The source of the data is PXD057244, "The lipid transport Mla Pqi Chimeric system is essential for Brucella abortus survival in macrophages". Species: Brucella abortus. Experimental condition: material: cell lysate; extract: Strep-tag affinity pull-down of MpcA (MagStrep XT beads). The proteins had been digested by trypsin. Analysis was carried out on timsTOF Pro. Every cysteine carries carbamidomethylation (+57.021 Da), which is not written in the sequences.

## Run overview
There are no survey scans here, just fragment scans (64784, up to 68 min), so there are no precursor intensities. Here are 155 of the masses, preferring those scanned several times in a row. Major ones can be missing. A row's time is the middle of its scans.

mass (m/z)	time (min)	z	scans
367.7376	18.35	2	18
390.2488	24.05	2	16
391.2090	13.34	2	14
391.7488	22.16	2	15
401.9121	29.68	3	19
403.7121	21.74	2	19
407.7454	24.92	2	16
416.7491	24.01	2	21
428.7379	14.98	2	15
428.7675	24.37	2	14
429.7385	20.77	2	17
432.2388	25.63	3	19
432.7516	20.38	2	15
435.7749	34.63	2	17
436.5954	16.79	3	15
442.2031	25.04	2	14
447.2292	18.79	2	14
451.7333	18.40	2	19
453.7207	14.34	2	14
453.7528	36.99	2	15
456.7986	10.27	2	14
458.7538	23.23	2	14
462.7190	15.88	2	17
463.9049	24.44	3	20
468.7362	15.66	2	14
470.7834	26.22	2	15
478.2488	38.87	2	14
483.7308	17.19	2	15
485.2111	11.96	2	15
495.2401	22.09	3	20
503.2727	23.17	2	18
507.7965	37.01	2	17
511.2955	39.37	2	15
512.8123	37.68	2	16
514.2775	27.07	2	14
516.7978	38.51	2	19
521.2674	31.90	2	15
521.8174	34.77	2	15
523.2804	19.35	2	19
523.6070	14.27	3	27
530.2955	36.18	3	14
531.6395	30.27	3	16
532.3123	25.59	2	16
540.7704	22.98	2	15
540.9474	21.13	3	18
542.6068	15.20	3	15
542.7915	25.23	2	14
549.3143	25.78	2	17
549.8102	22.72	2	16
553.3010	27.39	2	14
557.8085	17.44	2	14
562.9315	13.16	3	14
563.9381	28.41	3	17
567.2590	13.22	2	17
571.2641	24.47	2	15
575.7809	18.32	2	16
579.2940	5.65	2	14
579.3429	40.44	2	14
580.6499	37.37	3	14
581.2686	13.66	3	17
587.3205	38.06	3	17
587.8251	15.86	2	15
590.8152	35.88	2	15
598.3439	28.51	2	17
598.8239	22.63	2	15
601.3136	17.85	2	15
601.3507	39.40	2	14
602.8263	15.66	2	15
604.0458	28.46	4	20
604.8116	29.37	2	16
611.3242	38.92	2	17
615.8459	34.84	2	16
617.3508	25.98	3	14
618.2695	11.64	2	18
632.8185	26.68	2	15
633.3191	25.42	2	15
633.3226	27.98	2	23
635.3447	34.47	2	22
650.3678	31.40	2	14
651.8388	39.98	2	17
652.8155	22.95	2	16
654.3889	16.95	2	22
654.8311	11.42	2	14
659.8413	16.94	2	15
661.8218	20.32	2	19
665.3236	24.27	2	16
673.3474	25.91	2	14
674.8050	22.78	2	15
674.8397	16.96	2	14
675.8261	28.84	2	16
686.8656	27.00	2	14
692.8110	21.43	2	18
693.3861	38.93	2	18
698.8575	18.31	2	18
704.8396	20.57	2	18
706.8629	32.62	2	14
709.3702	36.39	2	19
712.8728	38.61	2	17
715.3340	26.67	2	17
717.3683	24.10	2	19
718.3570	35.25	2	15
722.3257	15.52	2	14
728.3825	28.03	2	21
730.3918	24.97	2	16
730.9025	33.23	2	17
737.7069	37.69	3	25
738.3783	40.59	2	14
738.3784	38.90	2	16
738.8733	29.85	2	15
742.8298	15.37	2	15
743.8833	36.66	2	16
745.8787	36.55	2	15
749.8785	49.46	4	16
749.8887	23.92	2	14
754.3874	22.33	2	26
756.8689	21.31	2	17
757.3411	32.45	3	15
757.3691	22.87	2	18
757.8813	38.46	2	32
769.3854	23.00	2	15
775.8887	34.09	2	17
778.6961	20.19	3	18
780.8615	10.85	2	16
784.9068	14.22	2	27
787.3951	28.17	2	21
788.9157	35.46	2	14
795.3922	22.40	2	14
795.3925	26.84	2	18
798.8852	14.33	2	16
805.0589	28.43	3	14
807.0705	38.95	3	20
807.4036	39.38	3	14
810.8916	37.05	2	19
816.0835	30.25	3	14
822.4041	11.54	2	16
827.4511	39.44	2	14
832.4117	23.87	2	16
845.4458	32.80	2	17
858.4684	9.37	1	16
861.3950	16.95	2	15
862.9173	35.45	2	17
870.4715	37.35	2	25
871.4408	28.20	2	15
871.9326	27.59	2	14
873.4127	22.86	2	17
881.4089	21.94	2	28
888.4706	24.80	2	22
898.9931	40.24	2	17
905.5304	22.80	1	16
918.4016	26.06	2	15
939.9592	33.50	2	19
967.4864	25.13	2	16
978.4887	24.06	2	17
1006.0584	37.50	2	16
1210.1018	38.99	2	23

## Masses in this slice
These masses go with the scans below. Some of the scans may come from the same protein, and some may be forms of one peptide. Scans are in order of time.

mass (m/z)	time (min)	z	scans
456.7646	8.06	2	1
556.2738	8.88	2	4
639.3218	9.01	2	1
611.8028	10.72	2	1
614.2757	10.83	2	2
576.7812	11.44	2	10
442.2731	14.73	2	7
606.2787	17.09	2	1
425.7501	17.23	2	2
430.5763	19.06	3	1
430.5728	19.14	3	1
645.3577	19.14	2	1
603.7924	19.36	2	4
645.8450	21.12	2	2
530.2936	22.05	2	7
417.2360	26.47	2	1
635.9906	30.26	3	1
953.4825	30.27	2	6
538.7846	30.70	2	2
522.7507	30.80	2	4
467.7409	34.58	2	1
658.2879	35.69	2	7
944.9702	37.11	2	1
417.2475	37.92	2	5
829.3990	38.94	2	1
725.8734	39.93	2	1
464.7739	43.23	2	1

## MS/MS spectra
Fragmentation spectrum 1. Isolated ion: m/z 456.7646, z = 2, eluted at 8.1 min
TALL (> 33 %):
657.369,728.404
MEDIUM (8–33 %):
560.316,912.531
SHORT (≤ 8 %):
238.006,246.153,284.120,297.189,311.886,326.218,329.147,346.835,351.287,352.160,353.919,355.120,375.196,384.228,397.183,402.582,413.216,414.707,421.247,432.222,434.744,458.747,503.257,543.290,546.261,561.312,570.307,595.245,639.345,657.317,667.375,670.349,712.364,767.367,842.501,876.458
Suggested sequence: ALAPKGEAR
Probability: 0.99
Source protein: Probable phosphoketolase (BAB2_0836, Q2YK44)
Labelled peaks: 246.153: y2 +AR, 375.196: y3 +E, 432.222: y4 +G, 560.316: y5 +K, 657.369: y6 +P, 728.404: y7 +A, 421.247: y8^2+ +L, 667.375: b7, 543.290: y5-NH3, 639.345: y6-H2O

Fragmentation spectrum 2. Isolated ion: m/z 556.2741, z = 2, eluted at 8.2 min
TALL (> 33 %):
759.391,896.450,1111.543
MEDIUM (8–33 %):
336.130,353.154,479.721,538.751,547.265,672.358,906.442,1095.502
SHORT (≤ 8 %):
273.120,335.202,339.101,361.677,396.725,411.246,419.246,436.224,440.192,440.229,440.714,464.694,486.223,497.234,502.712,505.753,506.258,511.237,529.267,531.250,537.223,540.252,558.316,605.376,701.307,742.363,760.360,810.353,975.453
Suggested sequence: TNHSNFHVR
Probability: 0.99
Source protein: Probable phosphoketolase (BAB2_0836, Q2YK44)
Labelled peaks: 411.246: y3 +HVR, 558.316: y4 +F, 672.358: y5 +N, 759.391: y6 +S, 896.450: y7 +H, 505.753: y8^2+ +N, 353.154: b3 +TNH, 440.192: b4 +S, 701.307: b6 +NF, 742.363: y6-NH3, 497.234: y8-NH3^2+, 336.130: b3-NH3, 547.265: precursor-H2O^2+, 1111.543: precursor, 506.258: y8^2+ isotope

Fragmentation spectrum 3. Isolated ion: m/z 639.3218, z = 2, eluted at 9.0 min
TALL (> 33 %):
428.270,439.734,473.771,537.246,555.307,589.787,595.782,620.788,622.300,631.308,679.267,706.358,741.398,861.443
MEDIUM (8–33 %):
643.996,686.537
Suggested sequence: NADVHSPERPR
Probability: 0.90
Source protein: Probable phosphoketolase (BAB2_0836, Q2YK44)
Labelled peaks: 428.270: y3 +RPR, 741.398: y6 +SPE, 439.734: y7^2+ +H, 537.246: b5, 861.443: y7-NH3

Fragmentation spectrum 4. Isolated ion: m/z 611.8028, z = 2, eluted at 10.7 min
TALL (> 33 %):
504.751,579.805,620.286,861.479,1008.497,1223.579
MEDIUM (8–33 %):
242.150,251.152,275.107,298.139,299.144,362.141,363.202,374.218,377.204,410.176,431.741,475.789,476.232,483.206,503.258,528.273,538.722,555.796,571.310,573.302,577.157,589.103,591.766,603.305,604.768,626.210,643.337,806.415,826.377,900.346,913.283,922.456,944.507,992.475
Suggested sequence: DVM(ox)KLNETEK
Probability: 0.90
Source protein: Probable phosphoketolase (BAB2_0836, Q2YK44)
Labelled peaks: 377.204: y3 +TEK, 620.286: y5 +NE, 861.479: y7 +KL, 1008.497: y8 +M(ox), 504.751: y8^2+, 362.141: b3 +DVM(ox), 944.507: y8-CH4SO, 298.139: b3-CH4SO, 579.805: precursor-CH4SO^2+

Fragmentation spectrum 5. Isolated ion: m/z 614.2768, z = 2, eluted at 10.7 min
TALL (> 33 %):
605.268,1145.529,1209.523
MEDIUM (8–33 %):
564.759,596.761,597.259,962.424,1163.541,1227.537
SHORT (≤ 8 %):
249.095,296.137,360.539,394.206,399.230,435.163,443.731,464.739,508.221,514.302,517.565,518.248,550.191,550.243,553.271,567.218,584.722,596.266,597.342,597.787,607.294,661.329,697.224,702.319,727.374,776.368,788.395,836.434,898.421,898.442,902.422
Suggested sequence: QHGEDM(ox)PEIR
Probability: 0.99
Source protein: Probable phosphoketolase (BAB2_0836, Q2YK44)
Labelled peaks: 514.302: y4, 661.329: y5 +M(ox), 776.368: y6 +D, 962.424: y8 +GE, 550.243: y9^2+ +H, 567.218: b5, 399.230: y3-H2O, 898.421: y8-CH4SO, 518.248: y9-CH4SO^2+, 249.095: b2-NH3, 435.163: b4-NH3, 550.191: b5-NH3, 697.224: b6-NH3, 605.268: precursor-H2O^2+, 1227.537: precursor

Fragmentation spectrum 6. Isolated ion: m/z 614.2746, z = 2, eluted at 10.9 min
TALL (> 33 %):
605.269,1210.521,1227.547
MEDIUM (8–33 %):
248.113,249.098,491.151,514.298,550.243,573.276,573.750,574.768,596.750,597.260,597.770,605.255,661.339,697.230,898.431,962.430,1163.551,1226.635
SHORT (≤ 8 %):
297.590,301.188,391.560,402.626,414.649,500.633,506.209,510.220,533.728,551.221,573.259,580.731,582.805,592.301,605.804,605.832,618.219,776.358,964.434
The same precursor as scan 5 and at about the same time. The peaks in common include scan 5's y4, y5, y6, y8 and y9^2+.
Suggested sequence: QHGEDM(ox)PEIR
Probability: 0.99
Source protein: Probable phosphoketolase (BAB2_0836, Q2YK44)
Labelled peaks: 514.298: y4, 661.339: y5 +M(ox), 776.358: y6 +D, 962.430: y8 +GE, 550.243: y9^2+ +H, 898.431: y8-CH4SO, 248.113: b2-H2O, 249.098: b2-NH3, 697.230: b6-NH3, 605.269: precursor-H2O^2+, 1227.547: precursor

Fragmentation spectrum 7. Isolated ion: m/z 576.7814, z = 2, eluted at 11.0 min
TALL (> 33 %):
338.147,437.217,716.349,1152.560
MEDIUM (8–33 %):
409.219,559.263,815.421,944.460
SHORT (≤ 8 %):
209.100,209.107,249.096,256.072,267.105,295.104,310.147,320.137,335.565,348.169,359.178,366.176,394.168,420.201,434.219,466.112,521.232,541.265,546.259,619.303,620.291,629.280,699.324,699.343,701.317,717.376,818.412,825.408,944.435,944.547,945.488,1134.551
Suggested sequence: AHEVPVANCR
Probability: 0.99
Source protein: Probable phosphoketolase (BAB2_0836, Q2YK44)
Labelled peaks: 619.303: y5, 310.147: y5^2+, 716.349: y6 +P, 815.421: y7 +V, 944.460: y8 +E, 541.265: y9^2+ +H, 209.107: b2 +AH, 338.147: b3 +E, 437.217: b4 +V, 818.412: b8, 699.324: y6-NH3, 320.137: b3-H2O, 409.219: a4, 1152.560: precursor, 348.169: int(HEV-H2O), 366.176: int(HEV)

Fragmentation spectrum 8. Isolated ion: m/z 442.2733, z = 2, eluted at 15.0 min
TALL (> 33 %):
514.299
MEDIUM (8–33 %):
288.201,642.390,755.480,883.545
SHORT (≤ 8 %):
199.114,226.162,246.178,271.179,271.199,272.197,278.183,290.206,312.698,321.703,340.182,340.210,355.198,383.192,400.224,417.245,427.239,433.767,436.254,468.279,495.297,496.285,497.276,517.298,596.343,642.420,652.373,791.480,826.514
Suggested sequence: GALKPELR
Probability: 0.99
Source protein: Probable phosphoketolase (BAB2_0836, Q2YK44)
Labelled peaks: 288.201: y2 +LR, 417.245: y3 +E, 514.299: y4 +P, 642.390: y5 +K, 321.703: y5^2+, 755.480: y6 +L, 826.514: y7 +A, 596.343: b6, 271.179: y2-NH3, 400.224: y3-NH3, 496.285: y4-H2O, 497.276: y4-NH3, 312.698: y5-H2O^2+, 355.198: int(KPE), 468.279: int(LKPE)

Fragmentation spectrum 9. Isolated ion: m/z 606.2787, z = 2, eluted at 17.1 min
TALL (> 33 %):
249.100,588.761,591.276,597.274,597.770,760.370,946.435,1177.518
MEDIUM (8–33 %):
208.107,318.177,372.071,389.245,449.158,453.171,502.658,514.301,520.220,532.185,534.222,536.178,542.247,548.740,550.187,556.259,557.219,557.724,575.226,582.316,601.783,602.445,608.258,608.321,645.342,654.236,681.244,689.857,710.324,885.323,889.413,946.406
Compared with scan 6, the neutral mass is about 15.99 Da lighter. Shared peaks include scan 6's y4. Shifted by that mass, divided by the ion's charge: that scan's y5 to 645.342, y6 to 760.370, y8 to 946.435, y9^2+ to 542.247.
Suggested sequence: QHGEDMPEIR
Probability: 0.99
Source protein: Probable phosphoketolase (BAB2_0836, Q2YK44)
Labelled peaks: 514.301: y4, 645.342: y5 +M, 760.370: y6 +D, 889.413: y7 +E, 946.435: y8 +G, 542.247: y9^2+ +H, 249.100: b2-NH3, 550.187: b5-NH3, 597.274: precursor-H2O^2+, 597.770: precursor-NH3^2+

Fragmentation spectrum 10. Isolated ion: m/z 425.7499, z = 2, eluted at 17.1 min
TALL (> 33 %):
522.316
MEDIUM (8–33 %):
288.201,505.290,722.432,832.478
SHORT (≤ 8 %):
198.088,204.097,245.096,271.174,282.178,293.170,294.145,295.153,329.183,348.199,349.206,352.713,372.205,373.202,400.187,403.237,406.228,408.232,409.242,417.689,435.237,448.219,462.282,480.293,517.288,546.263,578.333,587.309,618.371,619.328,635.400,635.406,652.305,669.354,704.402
Suggested sequence: QSLPHLR
Probability: 0.99
Source protein: Probable phosphoketolase (BAB2_0836, Q2YK44)
Labelled peaks: 288.201: y2 +LR, 522.316: y4 +PH, 635.400: y5 +L, 722.432: y6 +S, 329.183: b3 +QSL, 271.174: y2-NH3, 505.290: y4-NH3, 618.371: y5-NH3, 352.713: y6-H2O^2+, 198.088: b2-H2O, 546.263: b5-NH3, 435.237: int(SLPH)

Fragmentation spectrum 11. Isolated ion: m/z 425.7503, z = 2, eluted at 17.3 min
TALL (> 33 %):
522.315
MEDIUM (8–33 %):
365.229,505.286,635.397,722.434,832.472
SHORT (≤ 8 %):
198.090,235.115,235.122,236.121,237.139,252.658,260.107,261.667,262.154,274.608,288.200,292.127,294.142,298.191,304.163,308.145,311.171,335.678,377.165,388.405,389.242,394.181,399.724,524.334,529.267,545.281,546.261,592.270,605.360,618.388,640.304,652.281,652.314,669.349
The same precursor as scan 10 and at about the same time. Shared peaks include that scan's y2, y4, y5 and y6.
Suggested sequence: QSLPHLR
Probability: 0.99
Source protein: Probable phosphoketolase (BAB2_0836, Q2YK44)
Labelled peaks: 288.200: y2 +LR, 522.315: y4 +PH, 635.397: y5 +L, 722.434: y6 +S, 505.286: y4-NH3, 198.090: b2-H2O, 311.171: b3-H2O, 545.281: b5-H2O, 546.261: b5-NH3

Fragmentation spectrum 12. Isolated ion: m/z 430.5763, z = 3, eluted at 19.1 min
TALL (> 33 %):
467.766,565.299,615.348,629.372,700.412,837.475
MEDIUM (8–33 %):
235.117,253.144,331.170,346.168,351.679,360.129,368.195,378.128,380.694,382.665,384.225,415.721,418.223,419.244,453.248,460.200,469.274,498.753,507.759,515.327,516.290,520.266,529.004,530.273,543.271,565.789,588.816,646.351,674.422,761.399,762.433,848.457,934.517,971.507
Suggested sequence: IGANPHANGGLLR
Probability: 0.99
Source protein: Probable phosphoketolase (BAB2_0836, Q2YK44)
Labelled peaks: 515.327: y5, 629.372: y6 +N, 700.412: y7 +A, 837.475: y8 +H, 419.244: y8^2+, 934.517: y9 +P, 467.766: y9^2+, 588.816: y12^2+ +GAN, 453.248: b5, 331.170: b7^2+ +HA

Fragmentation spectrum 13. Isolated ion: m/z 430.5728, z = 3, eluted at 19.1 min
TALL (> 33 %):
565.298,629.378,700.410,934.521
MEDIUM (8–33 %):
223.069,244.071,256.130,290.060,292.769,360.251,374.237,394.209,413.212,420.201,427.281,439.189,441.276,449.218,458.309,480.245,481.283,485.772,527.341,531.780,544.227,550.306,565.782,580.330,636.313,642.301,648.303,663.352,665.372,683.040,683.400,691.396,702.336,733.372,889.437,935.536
Same precursor as scan 12 and at about the same time. The peaks in common include that scan's y6, y7 and y9.
Suggested sequence: IGANPHANGGLLR
Probability: 0.90
Source protein: Probable phosphoketolase (BAB2_0836, Q2YK44)
Labelled peaks: 458.309: y4, 629.378: y6 +NG, 700.410: y7 +A, 934.521: y9 +PH, 889.437: b10, 441.276: y4-NH3, 420.201: int(ANPH)

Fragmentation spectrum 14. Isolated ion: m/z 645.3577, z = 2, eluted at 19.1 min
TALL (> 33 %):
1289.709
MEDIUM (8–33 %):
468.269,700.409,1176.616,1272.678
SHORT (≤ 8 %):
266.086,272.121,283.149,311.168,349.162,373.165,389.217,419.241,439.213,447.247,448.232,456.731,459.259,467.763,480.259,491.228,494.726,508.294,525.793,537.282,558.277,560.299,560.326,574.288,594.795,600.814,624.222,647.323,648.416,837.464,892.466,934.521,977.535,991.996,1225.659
Same neutral mass as scan 12, in a different charge state and at about the same time. Recurring here: that scan's y7, y8, y8^2+, y9 and y9^2+.
Suggested sequence: IGANPHANGGLLR
Probability: 0.90
Source protein: Probable phosphoketolase (BAB2_0836, Q2YK44)
Labelled peaks: 700.409: y7, 837.464: y8 +H, 419.241: y8^2+, 934.521: y9 +P, 467.763: y9^2+, 560.299: y11^2+ +AN, 1176.616: y12 +G, 1289.709: precursor

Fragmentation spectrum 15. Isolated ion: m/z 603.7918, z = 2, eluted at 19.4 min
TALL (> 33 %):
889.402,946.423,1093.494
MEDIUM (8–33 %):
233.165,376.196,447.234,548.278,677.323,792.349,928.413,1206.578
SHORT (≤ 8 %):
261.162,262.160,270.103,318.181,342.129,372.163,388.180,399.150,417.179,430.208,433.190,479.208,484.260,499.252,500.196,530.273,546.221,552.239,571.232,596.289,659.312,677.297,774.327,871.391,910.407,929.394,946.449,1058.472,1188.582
Suggested sequence: IFGPDETASNR
Probability: 0.99
Source protein: Probable phosphoketolase (BAB2_0836, Q2YK44)
Labelled peaks: 376.196: y3 +SNR, 447.234: y4 +A, 548.278: y5 +T, 677.323: y6 +E, 792.349: y7 +D, 889.402: y8 +P, 946.423: y9 +G, 1093.494: y10 +F, 261.162: b2 +IF, 318.181: b3 +G, 659.312: b6 +PDE, 430.208: y4-NH3, 530.273: y5-H2O, 774.327: y7-H2O, 871.391: y8-H2O, 928.413: y9-H2O, 929.394: y9-NH3, 233.165: a2, 1206.578: precursor, 342.129: int(PDE), 399.150: int(GPDE), 417.179: int(FGPD)

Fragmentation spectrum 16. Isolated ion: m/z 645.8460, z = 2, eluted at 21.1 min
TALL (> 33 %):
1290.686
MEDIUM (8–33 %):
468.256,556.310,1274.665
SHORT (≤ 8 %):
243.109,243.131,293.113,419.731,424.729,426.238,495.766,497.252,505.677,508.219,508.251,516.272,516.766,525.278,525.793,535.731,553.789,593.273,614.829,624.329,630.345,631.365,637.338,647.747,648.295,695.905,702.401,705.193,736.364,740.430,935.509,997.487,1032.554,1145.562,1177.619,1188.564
Suggested sequence: IGANPHAN(deam)GGLLR
Probability: 0.45
Source protein: Probable phosphoketolase (BAB2_0836, Q2YK44), if the peptide is right
Labelled peaks: 419.731: y8^2+, 935.509: y9 +P, 468.256: y9^2+, 525.278: y10^2+ +N, 1177.619: y12 +GA, 516.766: y10-NH3^2+, 637.338: precursor-NH3^2+, 1290.686: precursor, 243.109: int(GAN)

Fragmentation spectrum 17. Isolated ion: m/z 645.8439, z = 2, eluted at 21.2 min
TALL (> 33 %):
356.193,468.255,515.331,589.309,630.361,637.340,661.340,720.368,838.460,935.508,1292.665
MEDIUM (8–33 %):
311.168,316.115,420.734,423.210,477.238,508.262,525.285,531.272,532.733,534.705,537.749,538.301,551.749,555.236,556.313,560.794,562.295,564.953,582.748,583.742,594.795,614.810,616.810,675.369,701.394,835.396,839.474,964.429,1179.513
Relative to scan 12, the neutral mass is about 0.97 Da heavier. The peaks in common include that scan's y5. Shifted by that mass, divided by the ion's charge: scan 12's y7 to 701.394, y8 to 838.460, y9^2+ to 468.255, y12^2+ to 589.309.
Suggested sequence: IGANPHAN(deam)GGLLR
Probability: 0.90
Source protein: Probable phosphoketolase (BAB2_0836, Q2YK44)
Labelled peaks: 515.331: y5, 630.361: y6 +N(deam), 701.394: y7 +A, 838.460: y8 +H, 935.508: y9 +P, 468.255: y9^2+, 525.285: y10^2+ +N, 560.794: y11^2+ +A, 589.309: y12^2+ +G, 356.193: b4, 661.340: b7 +PHA, 637.340: precursor-NH3^2+

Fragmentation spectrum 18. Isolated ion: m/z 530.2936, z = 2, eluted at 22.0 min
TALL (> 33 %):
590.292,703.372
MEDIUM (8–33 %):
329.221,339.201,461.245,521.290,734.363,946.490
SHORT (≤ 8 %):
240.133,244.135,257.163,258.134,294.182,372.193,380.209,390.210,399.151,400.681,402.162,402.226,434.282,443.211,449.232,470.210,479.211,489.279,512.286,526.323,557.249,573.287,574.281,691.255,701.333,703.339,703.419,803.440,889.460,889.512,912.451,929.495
Suggested sequence: LGSVLEATNR
Probability: 0.99
Source protein: Probable phosphoketolase (BAB2_0836, Q2YK44)
Labelled peaks: 390.210: y3 +TNR, 461.245: y4 +A, 590.292: y5 +E, 703.372: y6 +L, 889.460: y8 +SV, 946.490: y9 +G, 372.193: y3-H2O, 240.133: b3-H2O, 339.201: b4-H2O, 521.290: precursor-H2O^2+

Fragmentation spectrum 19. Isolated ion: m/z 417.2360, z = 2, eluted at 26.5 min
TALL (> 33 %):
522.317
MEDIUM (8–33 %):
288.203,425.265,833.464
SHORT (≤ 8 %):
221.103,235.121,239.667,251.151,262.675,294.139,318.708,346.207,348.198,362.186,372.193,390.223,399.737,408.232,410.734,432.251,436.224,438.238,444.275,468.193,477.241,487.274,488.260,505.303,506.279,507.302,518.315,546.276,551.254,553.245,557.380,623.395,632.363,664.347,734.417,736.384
Suggested sequence: (pyro)-QSLPHLR
Probability: 0.90
Source protein: Probable phosphoketolase (BAB2_0836, Q2YK44)
Labelled peaks: 288.203: y2 +LR, 425.265: y3 +H, 522.317: y4 +P, 546.276: b5, 294.139: b3-H2O, 408.232: precursor-H2O^2+, 833.464: precursor, 235.121: int(PH), 251.151: int(HL)

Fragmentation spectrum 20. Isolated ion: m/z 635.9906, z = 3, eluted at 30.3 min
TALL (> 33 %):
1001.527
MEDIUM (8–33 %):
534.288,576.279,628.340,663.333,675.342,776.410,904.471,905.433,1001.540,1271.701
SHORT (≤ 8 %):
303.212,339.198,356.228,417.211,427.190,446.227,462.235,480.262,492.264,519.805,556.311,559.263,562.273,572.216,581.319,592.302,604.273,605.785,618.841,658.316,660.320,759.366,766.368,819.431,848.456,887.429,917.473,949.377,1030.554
Suggested sequence: QYAVNVTEPGAIEAQSTK
Probability: 0.90
Source protein: Probable phosphoketolase (BAB2_0836, Q2YK44)
Labelled peaks: 534.288: y5, 663.333: y6 +E, 776.410: y7 +I, 904.471: y9 +GA, 1001.527: y10 +P, 462.235: b4, 576.279: b5 +N, 675.342: b6 +V, 905.433: b8 +TE, 446.227: y4-NH3, 492.264: y10-H2O^2+, 658.316: b6-NH3, 759.366: b7-NH3, 887.429: b8-H2O

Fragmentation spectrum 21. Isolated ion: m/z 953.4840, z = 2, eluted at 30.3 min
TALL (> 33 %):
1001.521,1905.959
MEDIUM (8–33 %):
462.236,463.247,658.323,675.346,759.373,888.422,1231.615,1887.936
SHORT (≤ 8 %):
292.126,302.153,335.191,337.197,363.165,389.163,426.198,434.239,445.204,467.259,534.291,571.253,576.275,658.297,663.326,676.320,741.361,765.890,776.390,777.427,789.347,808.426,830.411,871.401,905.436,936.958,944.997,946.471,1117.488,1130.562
Same neutral mass as scan 20, at another charge and at about the same time. The peaks in common include that scan's b4, b5, b6, b8, y5, y6 and y10.
Suggested sequence: QYAVNVTEPGAIEAQSTK
Probability: 0.99
Source protein: Probable phosphoketolase (BAB2_0836, Q2YK44)
Labelled peaks: 335.191: y3 +STK, 463.247: y4 +Q, 534.291: y5 +A, 663.326: y6 +E, 1001.521: y10, 1231.615: y12 +TE, 292.126: b2 +QY, 363.165: b3 +A, 462.236: b4 +V, 576.275: b5 +N, 675.346: b6 +V, 776.390: b7 +T, 905.436: b8 +E, 1130.562: b11 +PGA, 830.411: y8-NH3, 445.204: b4-NH3, 658.323: b6-NH3, 759.373: b7-NH3, 888.422: b8-NH3, 434.239: a4, 1905.959: precursor

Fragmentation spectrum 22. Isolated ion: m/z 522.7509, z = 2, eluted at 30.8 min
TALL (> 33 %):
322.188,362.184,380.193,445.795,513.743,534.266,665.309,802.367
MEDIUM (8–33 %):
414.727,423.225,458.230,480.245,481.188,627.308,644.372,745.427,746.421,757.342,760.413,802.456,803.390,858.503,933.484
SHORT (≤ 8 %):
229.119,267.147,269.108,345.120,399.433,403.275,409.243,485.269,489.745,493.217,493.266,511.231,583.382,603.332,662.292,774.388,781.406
Suggested sequence: ELHMPDFR
Probability: 0.99
Source protein: Probable phosphoketolase (BAB2_0836, Q2YK44)
Labelled peaks: 322.188: y2 +FR, 534.266: y4 +PD, 665.309: y5 +M, 802.367: y6 +H, 458.230: y7^2+ +L, 380.193: b3 +ELH, 511.231: b4 +M, 362.184: b3-H2O, 513.743: precursor-H2O^2+, 269.108: int(HM), 481.188: int(HMPD)

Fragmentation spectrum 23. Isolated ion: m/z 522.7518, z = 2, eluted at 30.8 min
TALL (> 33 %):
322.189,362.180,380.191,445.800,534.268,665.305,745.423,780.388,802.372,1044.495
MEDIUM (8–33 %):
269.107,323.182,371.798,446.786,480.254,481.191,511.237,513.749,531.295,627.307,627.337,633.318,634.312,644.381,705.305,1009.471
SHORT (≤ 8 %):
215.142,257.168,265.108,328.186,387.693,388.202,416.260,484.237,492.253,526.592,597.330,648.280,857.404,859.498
Same precursor as scan 22 and at about the same time. Recurring here: that scan's b3, b4, y2, y4, y5 and y6.
Suggested sequence: ELHMPDFR
Probability: 0.99
Source protein: Probable phosphoketolase (BAB2_0836, Q2YK44)
Labelled peaks: 322.189: y2 +FR, 534.268: y4 +PD, 665.305: y5 +M, 802.372: y6 +H, 380.191: b3 +ELH, 511.237: b4 +M, 648.280: y5-NH3, 362.180: b3-H2O, 705.305: b6-H2O, 215.142: a2, 513.749: precursor-H2O^2+, 1044.495: precursor, 269.107: int(HM), 481.191: int(HMPD)

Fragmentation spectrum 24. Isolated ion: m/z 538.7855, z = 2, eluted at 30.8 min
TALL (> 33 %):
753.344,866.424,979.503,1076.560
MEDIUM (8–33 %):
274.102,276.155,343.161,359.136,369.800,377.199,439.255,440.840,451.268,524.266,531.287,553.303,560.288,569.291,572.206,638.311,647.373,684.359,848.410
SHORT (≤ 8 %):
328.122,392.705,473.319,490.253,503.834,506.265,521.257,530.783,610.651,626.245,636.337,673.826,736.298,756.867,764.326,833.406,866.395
Suggested sequence: PLIDNFTEK
Probability: 0.99
Source protein: Probable phosphoketolase (BAB2_0836, Q2YK44)
Labelled peaks: 276.155: y2 +EK, 377.199: y3 +T, 524.266: y4 +F, 638.311: y5 +N, 753.344: y6 +D, 866.424: y7 +I, 979.503: y8 +L, 490.253: y8^2+, 439.255: b4, 553.303: b5 +N, 506.265: y4-H2O, 848.410: y7-H2O, 1076.560: precursor, 343.161: int(IDN)

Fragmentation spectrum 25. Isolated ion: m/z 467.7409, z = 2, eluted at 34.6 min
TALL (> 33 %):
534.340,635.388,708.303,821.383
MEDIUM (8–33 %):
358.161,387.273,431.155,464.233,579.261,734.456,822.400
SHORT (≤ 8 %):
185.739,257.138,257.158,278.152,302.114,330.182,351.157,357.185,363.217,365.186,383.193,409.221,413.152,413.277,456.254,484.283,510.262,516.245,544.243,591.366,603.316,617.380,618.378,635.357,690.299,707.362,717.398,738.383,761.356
Suggested sequence: ILEDWMK
Probability: 0.99
Source protein: Probable phosphoketolase (BAB2_0836, Q2YK44)
Labelled peaks: 278.152: y2 +MK, 464.233: y3 +W, 579.261: y4 +D, 708.303: y5 +E, 821.383: y6 +L, 690.299: y5-H2O, 358.161: int(LED), 431.155: int(EDW), 544.243: int(LEDW)
Another precursor seems to contribute: EAVTFLVR [z=2] - 387.273: y3, 534.340: y4, 635.388: y5, 734.456: y6

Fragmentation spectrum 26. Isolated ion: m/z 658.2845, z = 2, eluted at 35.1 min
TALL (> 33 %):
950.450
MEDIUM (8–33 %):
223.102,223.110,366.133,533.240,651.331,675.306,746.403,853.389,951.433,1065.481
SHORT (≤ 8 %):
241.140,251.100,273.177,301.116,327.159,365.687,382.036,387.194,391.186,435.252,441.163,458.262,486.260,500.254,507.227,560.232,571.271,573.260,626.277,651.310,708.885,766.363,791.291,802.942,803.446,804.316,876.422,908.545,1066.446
Suggested sequence: SYDPSDLFDEK
Probability: 0.90
Source protein: Probable phosphoketolase (BAB2_0836, Q2YK44)
Labelled peaks: 391.186: y3 +DEK, 651.331: y5 +LF, 766.363: y6 +D, 853.389: y7 +S, 950.450: y8 +P, 1065.481: y9 +D, 533.240: y9^2+, 251.100: b2 +SY, 366.133: b3 +D, 223.110: a2

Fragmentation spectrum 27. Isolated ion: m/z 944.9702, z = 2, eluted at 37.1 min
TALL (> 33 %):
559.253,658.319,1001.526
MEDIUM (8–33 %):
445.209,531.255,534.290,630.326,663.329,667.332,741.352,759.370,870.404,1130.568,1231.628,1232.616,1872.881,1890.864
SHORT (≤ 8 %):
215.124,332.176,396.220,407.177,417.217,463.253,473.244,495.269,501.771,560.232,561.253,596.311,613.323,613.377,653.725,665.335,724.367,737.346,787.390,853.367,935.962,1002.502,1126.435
Relative to scan 20, the neutral mass is about 17.02 Da lighter. Recurring here: scan 20's y5, y6 and y10. Shifted by that mass: that scan's b4 to 445.209, b5 to 559.253, b6 to 658.319.
Suggested sequence: (pyro)-QYAVNVTEPGAIEAQSTK
Probability: 0.90
Source protein: Probable phosphoketolase (BAB2_0836, Q2YK44)
Labelled peaks: 463.253: y4, 534.290: y5 +A, 663.329: y6 +E, 1001.526: y10, 1130.568: y11 +E, 1231.628: y12 +T, 445.209: b4, 559.253: b5 +N, 658.319: b6 +V, 759.370: b7 +T, 741.352: b7-H2O, 870.404: b8-H2O, 417.217: a4, 531.255: a5, 630.326: a6, 935.962: precursor-H2O^2+

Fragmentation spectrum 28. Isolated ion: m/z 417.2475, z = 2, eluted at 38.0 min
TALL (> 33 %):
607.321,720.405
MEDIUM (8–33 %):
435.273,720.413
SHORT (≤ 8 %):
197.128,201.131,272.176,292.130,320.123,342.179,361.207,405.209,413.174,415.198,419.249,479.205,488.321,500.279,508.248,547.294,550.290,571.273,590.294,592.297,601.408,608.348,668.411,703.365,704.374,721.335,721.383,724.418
Suggested sequence: ILGDFLR
Probability: 0.99
Source protein: Probable phosphoketolase (BAB2_0836, Q2YK44)
Labelled peaks: 435.273: y3 +FLR, 550.290: y4 +D, 607.321: y5 +G, 720.405: y6 +L, 590.294: y5-NH3, 703.365: y6-NH3, 320.123: int(GDF)

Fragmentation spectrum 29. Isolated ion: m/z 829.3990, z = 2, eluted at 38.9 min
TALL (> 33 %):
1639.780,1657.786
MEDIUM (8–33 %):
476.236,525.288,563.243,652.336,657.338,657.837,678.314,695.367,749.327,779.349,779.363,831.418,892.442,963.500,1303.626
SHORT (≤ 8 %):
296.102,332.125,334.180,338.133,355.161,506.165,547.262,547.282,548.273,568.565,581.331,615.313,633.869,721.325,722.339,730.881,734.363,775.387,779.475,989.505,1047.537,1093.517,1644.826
Suggested sequence: QPEPQWLTMAEAEK
Probability: 0.90
Source protein: Probable phosphoketolase (BAB2_0836, Q2YK44)
Labelled peaks: 476.236: y4, 547.282: y5 +A, 678.314: y6 +M, 779.363: y7 +T, 892.442: y8 +L, 1303.626: y11 +PQW, 355.161: b3 +QPE, 338.133: b3-NH3, 563.243: b5-NH3, 749.327: b6-NH3, 1093.517: b9-H2O, 1657.786: precursor

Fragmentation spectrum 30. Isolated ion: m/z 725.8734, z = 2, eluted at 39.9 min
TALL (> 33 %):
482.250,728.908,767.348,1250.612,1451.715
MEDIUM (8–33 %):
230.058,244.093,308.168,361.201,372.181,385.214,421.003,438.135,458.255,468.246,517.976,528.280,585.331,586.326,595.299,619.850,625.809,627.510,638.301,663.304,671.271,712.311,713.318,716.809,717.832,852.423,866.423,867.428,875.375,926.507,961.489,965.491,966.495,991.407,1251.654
Suggested sequence: TVDGLVVENYWR
Probability: 0.99
Source protein: Probable phosphoketolase (BAB2_0836, Q2YK44)
Labelled peaks: 361.201: y2 +WR, 638.301: y4 +NY, 767.348: y5 +E, 866.423: y6 +V, 965.491: y7 +V, 1250.612: y10 +DGL, 625.809: y10^2+, 585.331: b6, 468.246: b5-H2O, 867.428: y6 isotope, 966.495: y7 isotope

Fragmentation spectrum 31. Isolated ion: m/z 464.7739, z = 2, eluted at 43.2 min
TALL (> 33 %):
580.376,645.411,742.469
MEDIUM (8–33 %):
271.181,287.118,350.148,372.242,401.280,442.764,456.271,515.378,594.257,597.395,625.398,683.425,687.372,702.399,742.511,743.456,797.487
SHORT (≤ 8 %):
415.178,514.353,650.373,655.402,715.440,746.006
Suggested sequence: WPMIILR
Probability: 0.95
Source protein: Probable phosphoketolase (BAB2_0836, Q2YK44)
Labelled peaks: 401.280: y3 +ILR, 645.411: y5 +MI, 742.469: y6 +P, 415.178: b3 +WPM, 271.181: y2-NH3, 456.271: precursor-NH3^2+

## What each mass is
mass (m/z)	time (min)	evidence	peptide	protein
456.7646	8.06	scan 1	ALAPKGEAR	BAB2_0836
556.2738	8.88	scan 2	TNHSNFHVR	BAB2_0836
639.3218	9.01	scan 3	NADVHSPERPR	BAB2_0836
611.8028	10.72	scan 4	DVM(ox)KLNETEK	BAB2_0836
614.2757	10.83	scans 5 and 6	QHGEDM(ox)PEIR	BAB2_0836
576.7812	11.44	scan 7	AHEVPVANCR	BAB2_0836
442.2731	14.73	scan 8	GALKPELR	BAB2_0836
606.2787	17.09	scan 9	QHGEDMPEIR	BAB2_0836
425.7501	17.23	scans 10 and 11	QSLPHLR	BAB2_0836
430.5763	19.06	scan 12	IGANPHANGGLLR	BAB2_0836
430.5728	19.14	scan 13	IGANPHANGGLLR	BAB2_0836
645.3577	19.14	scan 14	IGANPHANGGLLR	BAB2_0836
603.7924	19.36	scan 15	IFGPDETASNR	BAB2_0836
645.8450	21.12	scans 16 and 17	IGANPHAN(deam)GGLLR	BAB2_0836
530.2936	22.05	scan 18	LGSVLEATNR	BAB2_0836
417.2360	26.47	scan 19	(pyro)-QSLPHLR	BAB2_0836
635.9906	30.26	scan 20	QYAVNVTEPGAIEAQSTK	BAB2_0836
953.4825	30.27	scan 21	QYAVNVTEPGAIEAQSTK	BAB2_0836
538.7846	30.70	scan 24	PLIDNFTEK	BAB2_0836
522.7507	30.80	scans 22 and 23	ELHMPDFR	BAB2_0836
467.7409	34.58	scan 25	ILEDWMK	BAB2_0836
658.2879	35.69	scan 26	SYDPSDLFDEK	BAB2_0836
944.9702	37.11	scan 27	(pyro)-QYAVNVTEPGAIEAQSTK	BAB2_0836
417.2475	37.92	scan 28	ILGDFLR	BAB2_0836
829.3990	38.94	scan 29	QPEPQWLTMAEAEK	BAB2_0836
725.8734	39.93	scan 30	TVDGLVVENYWR	BAB2_0836
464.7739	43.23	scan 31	WPMIILR	BAB2_0836

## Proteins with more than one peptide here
- Scans 1, 2, 3, 4, 5, 6, 7, 8, 9, 10, 11, 12, 13, 14, 15, 17, 18, 19, 20, 21, 22, 23, 24, 25, 26, 27, 28, 29, 30 and 31: 20 peptides of Probable phosphoketolase (BAB2_0836, Q2YK44). These scans cover residues 266-283, 293-314, 322-369, 371-413, 417-437, 585-598, 642-648, 704-712, 754-762 and 772-781 of its 789 residues. Scan 16 may belong here too.